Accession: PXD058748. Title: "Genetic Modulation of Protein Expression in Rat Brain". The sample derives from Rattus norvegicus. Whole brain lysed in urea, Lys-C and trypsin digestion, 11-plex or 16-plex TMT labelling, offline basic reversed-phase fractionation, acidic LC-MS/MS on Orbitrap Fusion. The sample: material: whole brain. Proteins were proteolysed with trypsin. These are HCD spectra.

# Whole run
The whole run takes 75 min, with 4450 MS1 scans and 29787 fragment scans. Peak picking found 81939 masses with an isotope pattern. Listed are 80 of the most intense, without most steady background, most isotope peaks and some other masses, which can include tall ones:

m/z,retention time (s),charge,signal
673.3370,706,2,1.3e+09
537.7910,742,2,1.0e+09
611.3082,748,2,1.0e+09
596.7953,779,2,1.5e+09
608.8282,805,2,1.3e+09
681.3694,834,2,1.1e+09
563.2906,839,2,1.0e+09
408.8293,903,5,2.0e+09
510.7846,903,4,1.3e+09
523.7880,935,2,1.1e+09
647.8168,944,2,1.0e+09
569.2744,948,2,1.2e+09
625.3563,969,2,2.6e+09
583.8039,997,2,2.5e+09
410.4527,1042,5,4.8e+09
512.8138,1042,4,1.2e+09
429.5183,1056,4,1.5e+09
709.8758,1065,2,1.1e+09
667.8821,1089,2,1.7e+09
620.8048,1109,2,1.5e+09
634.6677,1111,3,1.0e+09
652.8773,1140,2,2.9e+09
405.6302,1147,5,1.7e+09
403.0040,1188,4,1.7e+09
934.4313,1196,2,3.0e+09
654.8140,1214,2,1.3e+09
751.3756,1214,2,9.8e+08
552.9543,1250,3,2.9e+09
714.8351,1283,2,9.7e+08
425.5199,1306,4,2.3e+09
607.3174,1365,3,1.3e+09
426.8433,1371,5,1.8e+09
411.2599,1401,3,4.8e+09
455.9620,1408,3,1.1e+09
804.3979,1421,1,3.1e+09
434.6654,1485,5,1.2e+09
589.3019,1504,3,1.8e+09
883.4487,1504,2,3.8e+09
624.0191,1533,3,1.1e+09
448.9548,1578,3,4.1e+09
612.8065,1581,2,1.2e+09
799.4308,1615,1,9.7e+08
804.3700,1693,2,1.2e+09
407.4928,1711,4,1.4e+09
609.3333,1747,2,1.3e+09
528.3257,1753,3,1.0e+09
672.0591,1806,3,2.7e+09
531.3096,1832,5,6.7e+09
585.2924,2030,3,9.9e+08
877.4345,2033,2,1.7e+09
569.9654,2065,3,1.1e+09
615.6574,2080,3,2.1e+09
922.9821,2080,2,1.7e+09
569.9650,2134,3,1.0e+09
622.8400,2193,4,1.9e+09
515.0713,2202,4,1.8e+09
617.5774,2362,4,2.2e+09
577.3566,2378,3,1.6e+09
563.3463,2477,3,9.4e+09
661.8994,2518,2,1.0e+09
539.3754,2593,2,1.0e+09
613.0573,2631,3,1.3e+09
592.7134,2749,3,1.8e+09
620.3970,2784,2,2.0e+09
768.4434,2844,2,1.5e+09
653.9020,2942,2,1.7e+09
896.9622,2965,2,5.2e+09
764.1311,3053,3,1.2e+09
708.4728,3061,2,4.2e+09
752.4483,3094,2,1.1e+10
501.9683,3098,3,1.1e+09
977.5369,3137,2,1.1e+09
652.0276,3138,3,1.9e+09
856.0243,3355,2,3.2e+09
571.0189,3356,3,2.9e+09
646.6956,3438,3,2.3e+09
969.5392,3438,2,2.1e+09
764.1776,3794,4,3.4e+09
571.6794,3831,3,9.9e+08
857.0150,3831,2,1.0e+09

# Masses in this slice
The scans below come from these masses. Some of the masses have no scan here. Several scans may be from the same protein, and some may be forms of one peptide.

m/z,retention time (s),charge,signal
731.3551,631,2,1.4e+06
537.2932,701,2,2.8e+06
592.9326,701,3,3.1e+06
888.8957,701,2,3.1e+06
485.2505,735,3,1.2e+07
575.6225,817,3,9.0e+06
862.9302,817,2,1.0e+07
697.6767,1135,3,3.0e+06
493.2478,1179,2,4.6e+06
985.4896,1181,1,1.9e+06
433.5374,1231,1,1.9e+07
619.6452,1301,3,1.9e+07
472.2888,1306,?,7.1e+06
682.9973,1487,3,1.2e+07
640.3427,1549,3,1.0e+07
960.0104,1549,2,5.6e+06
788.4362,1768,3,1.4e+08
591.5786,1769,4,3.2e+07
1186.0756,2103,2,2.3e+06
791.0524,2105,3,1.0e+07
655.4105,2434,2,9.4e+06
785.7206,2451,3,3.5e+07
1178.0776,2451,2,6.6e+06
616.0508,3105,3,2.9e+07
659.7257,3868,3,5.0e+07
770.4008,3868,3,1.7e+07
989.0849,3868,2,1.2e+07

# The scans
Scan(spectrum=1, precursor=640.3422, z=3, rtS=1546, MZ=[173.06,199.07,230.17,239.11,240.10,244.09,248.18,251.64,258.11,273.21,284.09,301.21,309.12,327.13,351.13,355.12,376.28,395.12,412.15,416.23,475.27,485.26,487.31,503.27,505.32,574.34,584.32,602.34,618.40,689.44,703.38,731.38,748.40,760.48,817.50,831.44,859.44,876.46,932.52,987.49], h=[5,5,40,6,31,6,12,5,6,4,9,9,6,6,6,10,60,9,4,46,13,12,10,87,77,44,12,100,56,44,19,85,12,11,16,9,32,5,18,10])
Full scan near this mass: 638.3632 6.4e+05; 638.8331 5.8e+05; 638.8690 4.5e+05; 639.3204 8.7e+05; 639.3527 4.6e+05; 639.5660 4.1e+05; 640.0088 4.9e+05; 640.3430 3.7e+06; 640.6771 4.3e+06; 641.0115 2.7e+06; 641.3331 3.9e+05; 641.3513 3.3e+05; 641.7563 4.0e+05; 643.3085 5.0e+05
First choice: [TMT6plex]-ADSVEQQDGAALEK[TMT6plex]
Probability: 99%
Protein: Microtubule-associated protein 1A (Map1a, P34926)
Peaks accounted for: y1 (376.28), y2 (505.32), y3 (618.40), y4 (689.44), y5 (760.48), y6 (817.50), y7 (932.52), b1 (301.21), b2 (416.23), b3 (503.27), b4 (602.34), b5 (731.38), b6 (859.44), b7 (987.49), y2-H2O (487.31), b3-H2O (485.26), b4-H2O (584.32), a1 (273.21), a3 (475.27), a4 (574.34), a5 (703.38), a6 (831.44), internal DG (173.06), internal EQ-H2O (240.10), internal QD (244.09), internal EQ (258.11), cleaved tag (230.17)

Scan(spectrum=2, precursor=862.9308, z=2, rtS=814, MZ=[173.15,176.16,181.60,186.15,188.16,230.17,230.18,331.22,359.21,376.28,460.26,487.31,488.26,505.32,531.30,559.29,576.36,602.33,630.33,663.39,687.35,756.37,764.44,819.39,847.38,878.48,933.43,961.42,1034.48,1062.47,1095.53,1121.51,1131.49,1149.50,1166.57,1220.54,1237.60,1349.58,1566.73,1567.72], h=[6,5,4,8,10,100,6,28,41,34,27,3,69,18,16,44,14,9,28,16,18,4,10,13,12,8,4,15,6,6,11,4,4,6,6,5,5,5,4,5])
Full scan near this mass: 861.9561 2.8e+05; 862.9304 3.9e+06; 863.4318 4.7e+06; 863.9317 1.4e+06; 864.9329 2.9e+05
First choice: [TMT6plex]-EEAAGC[Carbamidomethyl]NTSAEK[TMT6plex]
Probability: 99%
Protein: Microtubule-associated protein 1A (Map1a, P34926)
Peaks accounted for: y1 (376.28), y2 (505.32), y3 (576.36), y4 (663.39), y5 (764.44), y6 (878.48), y8 (1095.53), y9 (1166.57), y10 (1237.60), b1 (359.21), b2 (488.26), b3 (559.29), b4 (630.33), b5 (687.35), b6 (847.38), b7 (961.42), b8 (1062.47), b9 (1149.50), b10 (1220.54), b11 (1349.58), y2-H2O (487.31), b9-H2O (1131.49), a1 (331.22), a2 (460.26), a3 (531.30), a4 (602.33), a6 (819.39), a7 (933.43), a8 (1034.48), a9 (1121.51), cleaved tag (230.17)

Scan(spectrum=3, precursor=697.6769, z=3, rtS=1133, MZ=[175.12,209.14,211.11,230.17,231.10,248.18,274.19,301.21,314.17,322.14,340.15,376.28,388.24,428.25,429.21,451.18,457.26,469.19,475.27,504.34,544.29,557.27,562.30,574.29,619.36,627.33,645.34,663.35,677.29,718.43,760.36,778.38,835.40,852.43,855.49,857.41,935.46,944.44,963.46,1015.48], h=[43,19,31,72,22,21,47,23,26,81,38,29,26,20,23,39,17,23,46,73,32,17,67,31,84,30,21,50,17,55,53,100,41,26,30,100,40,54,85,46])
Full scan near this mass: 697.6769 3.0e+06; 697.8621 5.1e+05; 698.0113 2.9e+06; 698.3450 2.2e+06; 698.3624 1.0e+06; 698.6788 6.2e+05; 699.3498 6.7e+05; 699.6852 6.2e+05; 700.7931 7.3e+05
First choice: [TMT6plex]-ASSSTDGQLASPGENGEVR
Probability: 99%
Protein: Protein kinase C epsilon type (Prkce, P09216)
Peaks accounted for: y1 (175.12), y2 (274.19), y5 (574.29), y7 (760.36), y8 (857.41), y8++ (429.21), y9 (944.44), y10 (1015.48), b1 (301.21), b2 (388.24), b3 (475.27), b4 (562.30), b5 (663.35), b6 (778.38), b7 (835.40), b8 (963.46), y5-NH3 (557.27), b3-H2O (457.26), b4-H2O (544.29), b5-H2O (645.34), a8 (935.46), cleaved tag (230.17)

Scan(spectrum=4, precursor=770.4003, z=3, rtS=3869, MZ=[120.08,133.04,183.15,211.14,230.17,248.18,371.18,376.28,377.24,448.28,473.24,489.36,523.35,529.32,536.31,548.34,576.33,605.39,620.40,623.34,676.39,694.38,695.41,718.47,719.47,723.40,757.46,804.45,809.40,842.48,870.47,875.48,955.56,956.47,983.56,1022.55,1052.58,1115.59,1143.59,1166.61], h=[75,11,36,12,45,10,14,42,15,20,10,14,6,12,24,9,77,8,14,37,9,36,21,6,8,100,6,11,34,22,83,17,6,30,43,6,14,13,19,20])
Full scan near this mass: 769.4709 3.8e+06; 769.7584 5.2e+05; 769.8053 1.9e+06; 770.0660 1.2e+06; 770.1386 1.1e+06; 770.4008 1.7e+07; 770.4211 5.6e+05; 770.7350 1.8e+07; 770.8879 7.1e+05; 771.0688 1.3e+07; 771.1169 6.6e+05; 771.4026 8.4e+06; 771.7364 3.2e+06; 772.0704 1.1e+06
First choice: [TMT6plex]-FAQFFLC[Carbamidomethyl]PLFDASC[Carbamidomethyl]K[TMT6plex]
Probability: 99%
Protein: Insulin-degrading enzyme (Ide, P35559)
Peaks accounted for: y1 (376.28), y2 (536.31), y3 (623.34), y4 (694.38), y5 (809.40), y6 (956.47), y8 (1166.61), b1 (377.24), b2 (448.28), b3 (576.33), b4 (723.40), b5 (870.47), b6 (983.56), b7 (1143.59), a3 (548.34), a4 (695.41), a5 (842.48), a6 (955.56), a7 (1115.59), internal PL-CO (183.15), internal PL (211.14), internal LC[Carbamidomethyl]P (371.18), internal PLFD (473.24), immonium F (120.08), immonium C(cam) (133.04), cleaved tag (230.17)
Looks chimeric with: [TMT6plex]-GELFQAFIDTAQHMLK[TMT6plex] (3+), giving y2 (489.36), b3 (529.32), y3 (620.40), b4 (676.39), y4 (757.46), b5 (804.45), b6 (875.48), b7 (1022.55)

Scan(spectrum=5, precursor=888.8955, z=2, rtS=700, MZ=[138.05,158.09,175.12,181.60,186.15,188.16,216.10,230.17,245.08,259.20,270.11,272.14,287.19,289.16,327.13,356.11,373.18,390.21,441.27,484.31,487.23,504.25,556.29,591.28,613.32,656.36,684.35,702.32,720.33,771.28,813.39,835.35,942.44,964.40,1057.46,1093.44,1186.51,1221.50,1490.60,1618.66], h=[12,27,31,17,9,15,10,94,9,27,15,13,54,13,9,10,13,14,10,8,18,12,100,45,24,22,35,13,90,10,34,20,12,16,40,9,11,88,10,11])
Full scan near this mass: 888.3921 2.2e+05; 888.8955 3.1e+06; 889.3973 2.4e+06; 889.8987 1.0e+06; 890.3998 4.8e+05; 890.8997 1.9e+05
First choice: [TMT6plex]-GPGDGAEEDESNTGGR
Probability: 99%
Protein: Cell cycle exit and neuronal differentiation protein 1 (Cend1, Q5FVI4)
Peaks accounted for: y1 (175.12), y3 (289.16), y4 (390.21), y5 (504.25), y6 (591.28), y7 (720.33), y8 (835.35), y9 (964.40), y10 (1093.44), y12 (1221.50), y15 (1490.60), b1 (287.19), b3 (441.27), b4 (556.29), b5 (613.32), b6 (684.35), b7 (813.39), b8 (942.44), b9 (1057.46), b10 (1186.51), y1-NH3 (158.09), y3-NH3 (272.14), y4-NH3 (373.18), y5-NH3 (487.23), y7-H2O (702.32), a1 (259.20), a6 (656.36), internal NT (216.10), internal ED (245.08), internal PGD (270.11), internal PGDG (327.13), cleaved tag (230.17)

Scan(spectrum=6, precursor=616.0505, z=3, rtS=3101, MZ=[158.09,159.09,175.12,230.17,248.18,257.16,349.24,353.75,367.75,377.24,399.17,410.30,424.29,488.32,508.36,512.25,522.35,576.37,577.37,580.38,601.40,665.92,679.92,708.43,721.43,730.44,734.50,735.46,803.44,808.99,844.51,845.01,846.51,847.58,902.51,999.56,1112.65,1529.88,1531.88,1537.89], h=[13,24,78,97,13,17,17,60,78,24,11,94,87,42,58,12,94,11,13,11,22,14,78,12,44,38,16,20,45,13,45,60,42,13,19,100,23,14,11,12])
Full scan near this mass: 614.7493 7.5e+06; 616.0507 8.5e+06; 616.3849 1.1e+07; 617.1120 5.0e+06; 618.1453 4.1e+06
First choice: [TMT6plex]-FK[TMT6plex]LPVWETIVR
Probability: 99%
Protein: AH receptor-interacting protein (Aip, Q5FWY5)
Peaks accounted for: y1 (175.12), y4 (488.32), y6 (803.44), y7 (902.51), y8 (999.56), y9 (1112.65), y10++ (735.46), b1 (377.24), b2 (734.50), b2++ (367.75), b3 (847.58), b3++ (424.29), b5++ (522.35), b7++ (679.92), b8++ (730.44), y1-NH3 (158.09), y2-NH3 (257.16), b8-H2O++ (721.43), a1 (349.24), internal PVWE (512.25), immonium W (159.09), cleaved tag (230.17)

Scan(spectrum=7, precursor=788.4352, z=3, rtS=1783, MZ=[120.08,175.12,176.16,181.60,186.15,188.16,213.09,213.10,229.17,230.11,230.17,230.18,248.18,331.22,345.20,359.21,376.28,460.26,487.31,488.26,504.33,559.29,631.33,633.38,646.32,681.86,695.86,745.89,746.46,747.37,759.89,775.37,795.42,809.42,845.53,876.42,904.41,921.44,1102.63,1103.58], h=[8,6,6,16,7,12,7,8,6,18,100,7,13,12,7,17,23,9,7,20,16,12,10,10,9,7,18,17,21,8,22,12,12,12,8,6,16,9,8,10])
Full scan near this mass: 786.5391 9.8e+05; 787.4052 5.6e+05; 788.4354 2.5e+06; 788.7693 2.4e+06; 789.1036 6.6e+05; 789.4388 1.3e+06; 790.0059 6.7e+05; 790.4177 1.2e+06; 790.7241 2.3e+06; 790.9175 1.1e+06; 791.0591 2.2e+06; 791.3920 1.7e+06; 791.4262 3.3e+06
First choice: [TMT6plex]-EEASEEK[TMT6plex]EQVLEQK[TMT6plex]
Probability: 99%
Protein: Microtubule-associated protein 1A (Map1a, P34926)
Peaks accounted for: y1 (376.28), y2 (504.33), y3 (633.38), y4 (746.46), y5 (845.53), y7 (1102.63), b1 (359.21), b2 (488.26), b3 (559.29), b4 (646.32), b5 (775.37), b6 (904.41), b8++ (695.86), b9++ (759.89), b10++ (809.42), a1 (331.22), a2 (460.26), a5 (747.37), a6 (876.42), internal EK[TMT6plex] (487.31), cleaved tag (230.17)

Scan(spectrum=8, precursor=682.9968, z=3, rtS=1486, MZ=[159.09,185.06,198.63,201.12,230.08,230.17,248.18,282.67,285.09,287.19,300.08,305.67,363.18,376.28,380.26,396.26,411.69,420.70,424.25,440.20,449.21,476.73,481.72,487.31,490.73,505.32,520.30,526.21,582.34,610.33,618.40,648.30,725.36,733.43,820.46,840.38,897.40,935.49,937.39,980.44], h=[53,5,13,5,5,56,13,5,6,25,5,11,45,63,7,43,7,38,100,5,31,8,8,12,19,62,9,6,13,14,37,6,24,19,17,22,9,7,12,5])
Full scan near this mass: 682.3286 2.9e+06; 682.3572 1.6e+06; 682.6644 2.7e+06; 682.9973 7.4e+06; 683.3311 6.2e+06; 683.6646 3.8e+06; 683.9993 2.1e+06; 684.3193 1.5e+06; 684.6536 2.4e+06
First choice: [TMT6plex]-GHWDDGTNDSDLEK[TMT6plex]
Probability: 99%
Protein: Microtubule-associated protein 1A (Map1a, P34926)
Peaks accounted for: y1 (376.28), y2 (505.32), y3 (618.40), y4 (733.43), y5 (820.46), y6 (935.49), b1 (287.19), b2 (424.25), b3 (610.33), b3++ (305.67), b4 (725.36), b4++ (363.18), b5 (840.38), b5++ (420.70), b6 (897.40), b6++ (449.21), y2-H2O (487.31), b5-H2O++ (411.69), b6-H2O++ (440.20), b7-H2O (980.44), b7-H2O++ (490.73), a2 (396.26), a3 (582.34), internal ND (230.08), immonium W (159.09), cleaved tag (230.17)

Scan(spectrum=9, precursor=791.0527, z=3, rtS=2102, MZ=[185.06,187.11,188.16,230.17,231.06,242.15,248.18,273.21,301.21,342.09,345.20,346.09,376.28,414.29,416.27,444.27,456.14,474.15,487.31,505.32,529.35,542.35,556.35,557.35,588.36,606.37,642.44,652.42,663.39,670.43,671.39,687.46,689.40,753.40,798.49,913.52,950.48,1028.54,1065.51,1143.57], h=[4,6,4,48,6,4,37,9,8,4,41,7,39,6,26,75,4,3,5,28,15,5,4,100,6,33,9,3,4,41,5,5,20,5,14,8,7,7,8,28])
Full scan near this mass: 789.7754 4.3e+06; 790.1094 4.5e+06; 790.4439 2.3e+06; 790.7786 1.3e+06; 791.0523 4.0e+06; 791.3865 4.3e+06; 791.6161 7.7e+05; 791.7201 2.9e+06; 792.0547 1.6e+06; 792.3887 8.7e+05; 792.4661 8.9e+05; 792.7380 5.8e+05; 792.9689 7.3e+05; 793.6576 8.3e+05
First choice: [TMT6plex]-DVILQDDDVDC[Carbamidomethyl]TM[Oxidation]TEK[TMT6plex]
Probability: 99%
Protein: Protein kinase C epsilon type (Prkce, P09216)
Peaks accounted for: y1 (376.28), y2 (505.32), y3 (606.37), y4 (753.40), b1 (345.20), b2 (444.27), b3 (557.35), b4 (670.43), b5 (798.49), b6 (913.52), b7 (1028.54), b8 (1143.57), y2-H2O (487.31), y3-H2O (588.36), y4-CH4SO (689.40), y6-CH4SO (950.48), y7-CH4SO (1065.51), b4-H2O (652.42), a2 (416.27), a3 (529.35), a4 (642.44), internal DD (231.06), internal LQ (242.15), internal DDD (346.09), internal QDDD (474.15), cleaved tag (230.17)

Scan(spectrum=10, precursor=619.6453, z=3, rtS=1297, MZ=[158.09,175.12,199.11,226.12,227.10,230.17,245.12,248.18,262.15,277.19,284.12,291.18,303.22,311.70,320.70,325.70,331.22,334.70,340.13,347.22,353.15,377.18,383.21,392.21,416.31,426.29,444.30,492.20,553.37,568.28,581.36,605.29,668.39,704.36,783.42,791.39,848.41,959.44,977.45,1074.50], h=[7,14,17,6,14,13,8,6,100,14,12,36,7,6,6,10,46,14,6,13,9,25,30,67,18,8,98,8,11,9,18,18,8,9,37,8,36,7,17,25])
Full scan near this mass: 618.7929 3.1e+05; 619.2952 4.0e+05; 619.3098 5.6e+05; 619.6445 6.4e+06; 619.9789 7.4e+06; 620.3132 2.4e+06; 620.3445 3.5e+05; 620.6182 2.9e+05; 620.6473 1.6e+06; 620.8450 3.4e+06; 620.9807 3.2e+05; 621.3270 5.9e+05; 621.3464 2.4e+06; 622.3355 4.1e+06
First choice: [TMT6plex]-TLHSDPEGSVIDDSR
Probability: 99%
Protein: AH receptor-interacting protein (Aip, Q5FWY5)
Peaks accounted for: y1 (175.12), y2 (262.15), y3 (377.18), y4 (492.20), y5 (605.29), y6 (704.36), y7 (791.39), y8 (848.41), y9 (977.45), y10 (1074.50), b1 (331.22), b2 (444.30), b3 (581.36), b3++ (291.18), b4 (668.39), b4++ (334.70), b5 (783.42), b5++ (392.21), y1-NH3 (158.09), y2-NH3 (245.12), y9-H2O (959.44), b2-H2O (426.29), b4-H2O++ (325.70), b5-H2O++ (383.21), b9-H2O++ (568.28), a1 (303.22), a2 (416.31), a3 (553.37), internal PE-CO (199.11), internal PE (227.10), internal PEG (284.12), internal HSD (340.13), cleaved tag (230.17)

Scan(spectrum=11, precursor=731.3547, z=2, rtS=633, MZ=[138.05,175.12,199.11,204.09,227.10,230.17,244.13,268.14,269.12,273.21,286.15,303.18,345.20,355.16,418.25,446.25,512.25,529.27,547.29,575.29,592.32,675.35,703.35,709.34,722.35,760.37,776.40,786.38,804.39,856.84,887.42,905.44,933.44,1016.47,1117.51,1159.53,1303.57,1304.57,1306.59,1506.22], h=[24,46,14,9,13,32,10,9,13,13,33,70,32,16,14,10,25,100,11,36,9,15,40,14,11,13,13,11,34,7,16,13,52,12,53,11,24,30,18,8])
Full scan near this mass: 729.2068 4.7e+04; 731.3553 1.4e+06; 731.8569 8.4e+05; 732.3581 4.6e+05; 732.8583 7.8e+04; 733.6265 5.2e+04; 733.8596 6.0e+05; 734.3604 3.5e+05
First choice: [TMT6plex]-DTEQTEPEQR
Probability: 99%
Protein: Microtubule-associated protein 1A (Map1a, P34926)
Peaks accounted for: y1 (175.12), y2 (303.18), y4 (529.27), y7 (887.42), y8 (1016.47), y9 (1117.51), b1 (345.20), b2 (446.25), b3 (575.29), b4 (703.35), b5 (804.39), b6 (933.44), b8 (1159.53), y2-NH3 (286.15), y4-NH3 (512.25), b5-H2O (786.38), a2 (418.25), a3 (547.29), a4 (675.35), a5 (776.40), a6 (905.44), prec-H2O++ (722.35), internal EP-CO (199.11), internal EP (227.10), internal PEQ (355.16), cleaved tag (230.17)

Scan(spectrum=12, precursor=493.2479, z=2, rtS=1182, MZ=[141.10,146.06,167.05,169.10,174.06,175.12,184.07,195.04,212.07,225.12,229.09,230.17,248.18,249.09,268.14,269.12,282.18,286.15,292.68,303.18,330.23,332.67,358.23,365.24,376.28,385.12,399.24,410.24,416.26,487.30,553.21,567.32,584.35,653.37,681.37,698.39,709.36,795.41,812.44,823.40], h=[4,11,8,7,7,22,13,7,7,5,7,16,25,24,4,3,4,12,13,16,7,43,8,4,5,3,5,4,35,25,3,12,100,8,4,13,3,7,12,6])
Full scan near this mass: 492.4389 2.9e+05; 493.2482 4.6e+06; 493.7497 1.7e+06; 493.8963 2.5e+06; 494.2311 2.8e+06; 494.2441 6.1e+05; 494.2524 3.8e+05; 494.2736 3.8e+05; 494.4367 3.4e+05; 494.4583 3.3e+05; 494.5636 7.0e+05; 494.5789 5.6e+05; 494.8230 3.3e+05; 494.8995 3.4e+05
First choice: [Acetyl]-MNNPAIQR
Probability: 99%
Protein: Insulin-degrading enzyme (Ide, P35559)
Peaks accounted for: y1 (175.12), y2 (303.18), y3 (416.26), y4 (487.30), y5 (584.35), y5++ (292.68), y6 (698.39), y7 (812.44), b1 (174.06), y2-NH3 (286.15), y3-NH3 (399.24), y5-NH3 (567.32), y6-NH3 (681.37), y7-NH3 (795.41), b3-NH3 (385.12), b5-NH3 (553.21), a1 (146.06), internal PA-CO (141.10), internal PA (169.10), internal NN (229.09), internal PAI (282.18), internal PAIQ (410.24)

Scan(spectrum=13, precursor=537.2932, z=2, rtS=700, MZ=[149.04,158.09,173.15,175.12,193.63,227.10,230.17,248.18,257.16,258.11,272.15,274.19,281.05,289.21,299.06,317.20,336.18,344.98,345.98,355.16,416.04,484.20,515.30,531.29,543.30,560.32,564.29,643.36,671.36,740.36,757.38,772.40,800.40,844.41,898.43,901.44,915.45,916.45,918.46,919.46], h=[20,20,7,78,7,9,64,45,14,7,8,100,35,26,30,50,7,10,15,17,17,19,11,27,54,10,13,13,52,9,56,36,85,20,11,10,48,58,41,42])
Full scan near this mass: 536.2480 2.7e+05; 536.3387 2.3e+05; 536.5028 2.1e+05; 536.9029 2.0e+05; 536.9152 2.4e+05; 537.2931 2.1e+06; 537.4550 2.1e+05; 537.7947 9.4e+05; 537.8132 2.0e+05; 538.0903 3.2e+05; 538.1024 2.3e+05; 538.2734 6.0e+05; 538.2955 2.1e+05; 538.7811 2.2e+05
First choice: [TMT6plex]-SPEQEVR
Probability: 99%
Protein: Microtubule-associated protein 1A (Map1a, P34926)
Peaks accounted for: y1 (175.12), y2 (274.19), y4 (531.29), y6 (757.38), b1 (317.20), b3 (543.30), b4 (671.36), b5 (800.40), y1-NH3 (158.09), y2-NH3 (257.16), y6-NH3 (740.36), a1 (289.21), a3 (515.30), a4 (643.36), a5 (772.40), internal PE (227.10), internal EQ (258.11), internal PEQ (355.16), internal PEQE (484.20), cleaved tag (230.17)

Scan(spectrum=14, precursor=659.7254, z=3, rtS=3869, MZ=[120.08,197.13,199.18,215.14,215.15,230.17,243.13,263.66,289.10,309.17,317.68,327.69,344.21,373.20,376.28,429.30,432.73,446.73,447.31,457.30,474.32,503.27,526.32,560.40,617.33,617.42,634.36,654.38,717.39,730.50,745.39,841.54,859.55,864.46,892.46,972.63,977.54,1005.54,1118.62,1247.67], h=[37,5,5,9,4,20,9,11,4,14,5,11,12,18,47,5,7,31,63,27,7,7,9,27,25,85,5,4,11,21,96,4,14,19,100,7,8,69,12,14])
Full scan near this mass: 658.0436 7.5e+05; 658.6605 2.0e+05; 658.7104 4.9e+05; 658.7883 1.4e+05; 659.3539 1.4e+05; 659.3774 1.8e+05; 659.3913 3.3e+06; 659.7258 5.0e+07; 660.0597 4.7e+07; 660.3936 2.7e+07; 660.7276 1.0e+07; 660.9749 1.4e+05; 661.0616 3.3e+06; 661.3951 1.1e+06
First choice: [TMT6plex]-NIC[Carbamidomethyl]QFLIEIGLAK[TMT6plex]
Probability: 99%
Protein: Eukaryotic translation initiation factor 1 (Eif1, A0ABK0KVZ2)
Peaks accounted for: y1 (376.28), y2 (447.31), y3 (560.40), y4 (617.42), y5 (730.50), y6 (859.55), y7 (972.63), b1 (344.21), b2 (457.30), b3 (617.33), b4 (745.39), b5 (892.46), b6 (1005.54), b7 (1118.62), b8 (1247.67), y6-H2O (841.54), a2 (429.30), a4 (717.39), a5 (864.46), a6 (977.54), internal IE-CO (215.14), internal IE (243.13), internal C[Carbamidomethyl]Q (289.10), immonium F (120.08), cleaved tag (230.17)

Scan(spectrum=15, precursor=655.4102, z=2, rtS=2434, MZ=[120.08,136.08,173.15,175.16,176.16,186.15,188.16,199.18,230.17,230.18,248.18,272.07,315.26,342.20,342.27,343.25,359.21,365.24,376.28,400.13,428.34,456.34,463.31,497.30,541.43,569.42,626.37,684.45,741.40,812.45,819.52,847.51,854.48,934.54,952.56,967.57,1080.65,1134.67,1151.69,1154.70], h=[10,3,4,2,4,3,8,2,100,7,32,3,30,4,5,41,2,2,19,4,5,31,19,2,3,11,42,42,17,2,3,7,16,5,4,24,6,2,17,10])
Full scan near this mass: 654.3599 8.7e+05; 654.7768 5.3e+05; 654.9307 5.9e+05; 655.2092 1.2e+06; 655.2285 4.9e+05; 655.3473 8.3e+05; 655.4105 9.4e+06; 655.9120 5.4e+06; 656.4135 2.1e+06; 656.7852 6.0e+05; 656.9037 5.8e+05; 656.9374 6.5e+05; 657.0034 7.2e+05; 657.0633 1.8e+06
First choice: [TMT6plex]-ILLDYSK[TMT6plex]
Probability: 70%
Other contenders: [TMT6plex]-ILDLYSK[TMT6plex] 5%
Peaks accounted for under the best match: y1 (376.28), y2 (463.31), y3 (626.37), y4 (741.40), y5 (854.48), y6 (967.57), b1 (343.25), b2 (456.34), b3 (569.42), b4 (684.45), b5 (847.51), b6 (934.54), a1 (315.26), a2 (428.34), a3 (541.43), a5 (819.52), internal LLD (342.20), immonium Y (136.08), cleaved tag (230.17)

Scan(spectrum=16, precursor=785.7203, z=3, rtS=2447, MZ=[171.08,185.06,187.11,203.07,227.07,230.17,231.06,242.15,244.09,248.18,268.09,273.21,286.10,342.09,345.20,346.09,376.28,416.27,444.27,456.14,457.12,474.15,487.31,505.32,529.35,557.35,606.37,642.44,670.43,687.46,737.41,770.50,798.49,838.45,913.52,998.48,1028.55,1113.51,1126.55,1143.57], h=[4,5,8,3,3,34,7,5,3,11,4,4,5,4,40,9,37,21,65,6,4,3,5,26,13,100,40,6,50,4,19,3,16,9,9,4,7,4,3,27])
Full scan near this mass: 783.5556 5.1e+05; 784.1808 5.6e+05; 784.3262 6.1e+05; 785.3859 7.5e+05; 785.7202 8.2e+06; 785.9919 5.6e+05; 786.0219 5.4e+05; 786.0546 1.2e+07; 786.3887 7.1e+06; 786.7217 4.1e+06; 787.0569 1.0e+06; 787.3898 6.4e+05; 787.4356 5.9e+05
Against scan 9, this peptide measures about 16.00 Da lighter. The peaks in common include scan 9's b4, b5, b6, b7, b8, y1, y2 and y3. Shifted by that mass: that scan's y4 to 737.41.
First choice: [TMT6plex]-DVILQDDDVDC[Carbamidomethyl]TMTEK[TMT6plex]
Probability: 99%
Protein: Protein kinase C epsilon type (Prkce, P09216)
Peaks accounted for: y1 (376.28), y2 (505.32), y3 (606.37), y4 (737.41), y5 (838.45), y6 (998.48), y7 (1113.51), b1 (345.20), b2 (444.27), b3 (557.35), b4 (670.43), b5 (798.49), b6 (913.52), b7 (1028.55), b8 (1143.57), y2-H2O (487.31), b8-NH3 (1126.55), a2 (416.27), a3 (529.35), a4 (642.44), a5 (770.50), internal DD-CO (203.07), internal DD (231.06), internal LQ (242.15), internal QD (244.09), internal DDD (346.09), internal QDDD (474.15), cleaved tag (230.17)

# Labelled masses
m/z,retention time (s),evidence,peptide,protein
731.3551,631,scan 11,[TMT6plex]-DTEQTEPEQR,Map1a
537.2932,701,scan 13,[TMT6plex]-SPEQEVR,Map1a
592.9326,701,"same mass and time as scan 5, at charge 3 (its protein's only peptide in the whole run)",[TMT6plex]-GPGDGAEEDESNTGGR,Cend1 (rests on one peptide)
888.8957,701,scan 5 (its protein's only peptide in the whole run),[TMT6plex]-GPGDGAEEDESNTGGR,Cend1 (rests on one peptide)
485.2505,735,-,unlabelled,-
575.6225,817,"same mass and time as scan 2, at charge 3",[TMT6plex]-EEAAGC[Carbamidomethyl]NTSAEK[TMT6plex],Map1a
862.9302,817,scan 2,[TMT6plex]-EEAAGC[Carbamidomethyl]NTSAEK[TMT6plex],Map1a
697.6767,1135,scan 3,[TMT6plex]-ASSSTDGQLASPGENGEVR,Prkce
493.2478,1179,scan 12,[Acetyl]-MNNPAIQR,Ide
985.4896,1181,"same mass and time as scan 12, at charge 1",[Acetyl]-MNNPAIQR,Ide
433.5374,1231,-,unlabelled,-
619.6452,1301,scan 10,[TMT6plex]-TLHSDPEGSVIDDSR,Aip
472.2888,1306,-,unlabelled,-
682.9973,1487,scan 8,[TMT6plex]-GHWDDGTNDSDLEK[TMT6plex],Map1a
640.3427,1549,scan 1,[TMT6plex]-ADSVEQQDGAALEK[TMT6plex],Map1a
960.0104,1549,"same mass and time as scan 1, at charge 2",[TMT6plex]-ADSVEQQDGAALEK[TMT6plex],Map1a
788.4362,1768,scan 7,[TMT6plex]-EEASEEK[TMT6plex]EQVLEQK[TMT6plex],Map1a
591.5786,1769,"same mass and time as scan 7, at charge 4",[TMT6plex]-EEASEEK[TMT6plex]EQVLEQK[TMT6plex],Map1a
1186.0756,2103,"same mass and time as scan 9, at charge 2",[TMT6plex]-DVILQDDDVDC[Carbamidomethyl]TM[Oxidation]TEK[TMT6plex],Prkce
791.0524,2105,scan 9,[TMT6plex]-DVILQDDDVDC[Carbamidomethyl]TM[Oxidation]TEK[TMT6plex],Prkce
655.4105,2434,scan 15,[TMT6plex]-ILLDYSK[TMT6plex] (uncertain),-
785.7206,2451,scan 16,[TMT6plex]-DVILQDDDVDC[Carbamidomethyl]TMTEK[TMT6plex],Prkce
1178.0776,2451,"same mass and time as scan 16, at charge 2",[TMT6plex]-DVILQDDDVDC[Carbamidomethyl]TMTEK[TMT6plex],Prkce
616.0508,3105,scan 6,[TMT6plex]-FK[TMT6plex]LPVWETIVR,Aip
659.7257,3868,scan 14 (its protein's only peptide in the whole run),[TMT6plex]-NIC[Carbamidomethyl]QFLIEIGLAK[TMT6plex],Eif1 (rests on one peptide)
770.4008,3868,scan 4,[TMT6plex]-FAQFFLC[Carbamidomethyl]PLFDASC[Carbamidomethyl]K[TMT6plex],Ide
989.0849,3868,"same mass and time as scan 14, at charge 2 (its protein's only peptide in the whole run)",[TMT6plex]-NIC[Carbamidomethyl]QFLIEIGLAK[TMT6plex],Eif1 (rests on one peptide)

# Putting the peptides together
- Scans 1, 2, 7, 8, 11 and 13: 6 peptides of Microtubule-associated protein 1A (Map1a, P34926). These scans cover residues 1501-1514, 1572-1585, 1643-1649, 1911-1920, 1970-1981 and 2068-2081 of its 2774 residues.
- Scans 3, 9 and 16: 2 peptides of Protein kinase C epsilon type (Prkce, P09216). These scans cover residues 378-396 and 442-457 of its 737 residues.
- Scans 4 and 12: 2 peptides of Insulin-degrading enzyme (Ide, P35559). These scans cover residues 42-49 and 165-179 of its 1019 residues.
- Scans 6 and 10: 2 peptides of AH receptor-interacting protein (Aip, Q5FWY5). These scans cover residues 40-54 and 68-78 of its 330 residues.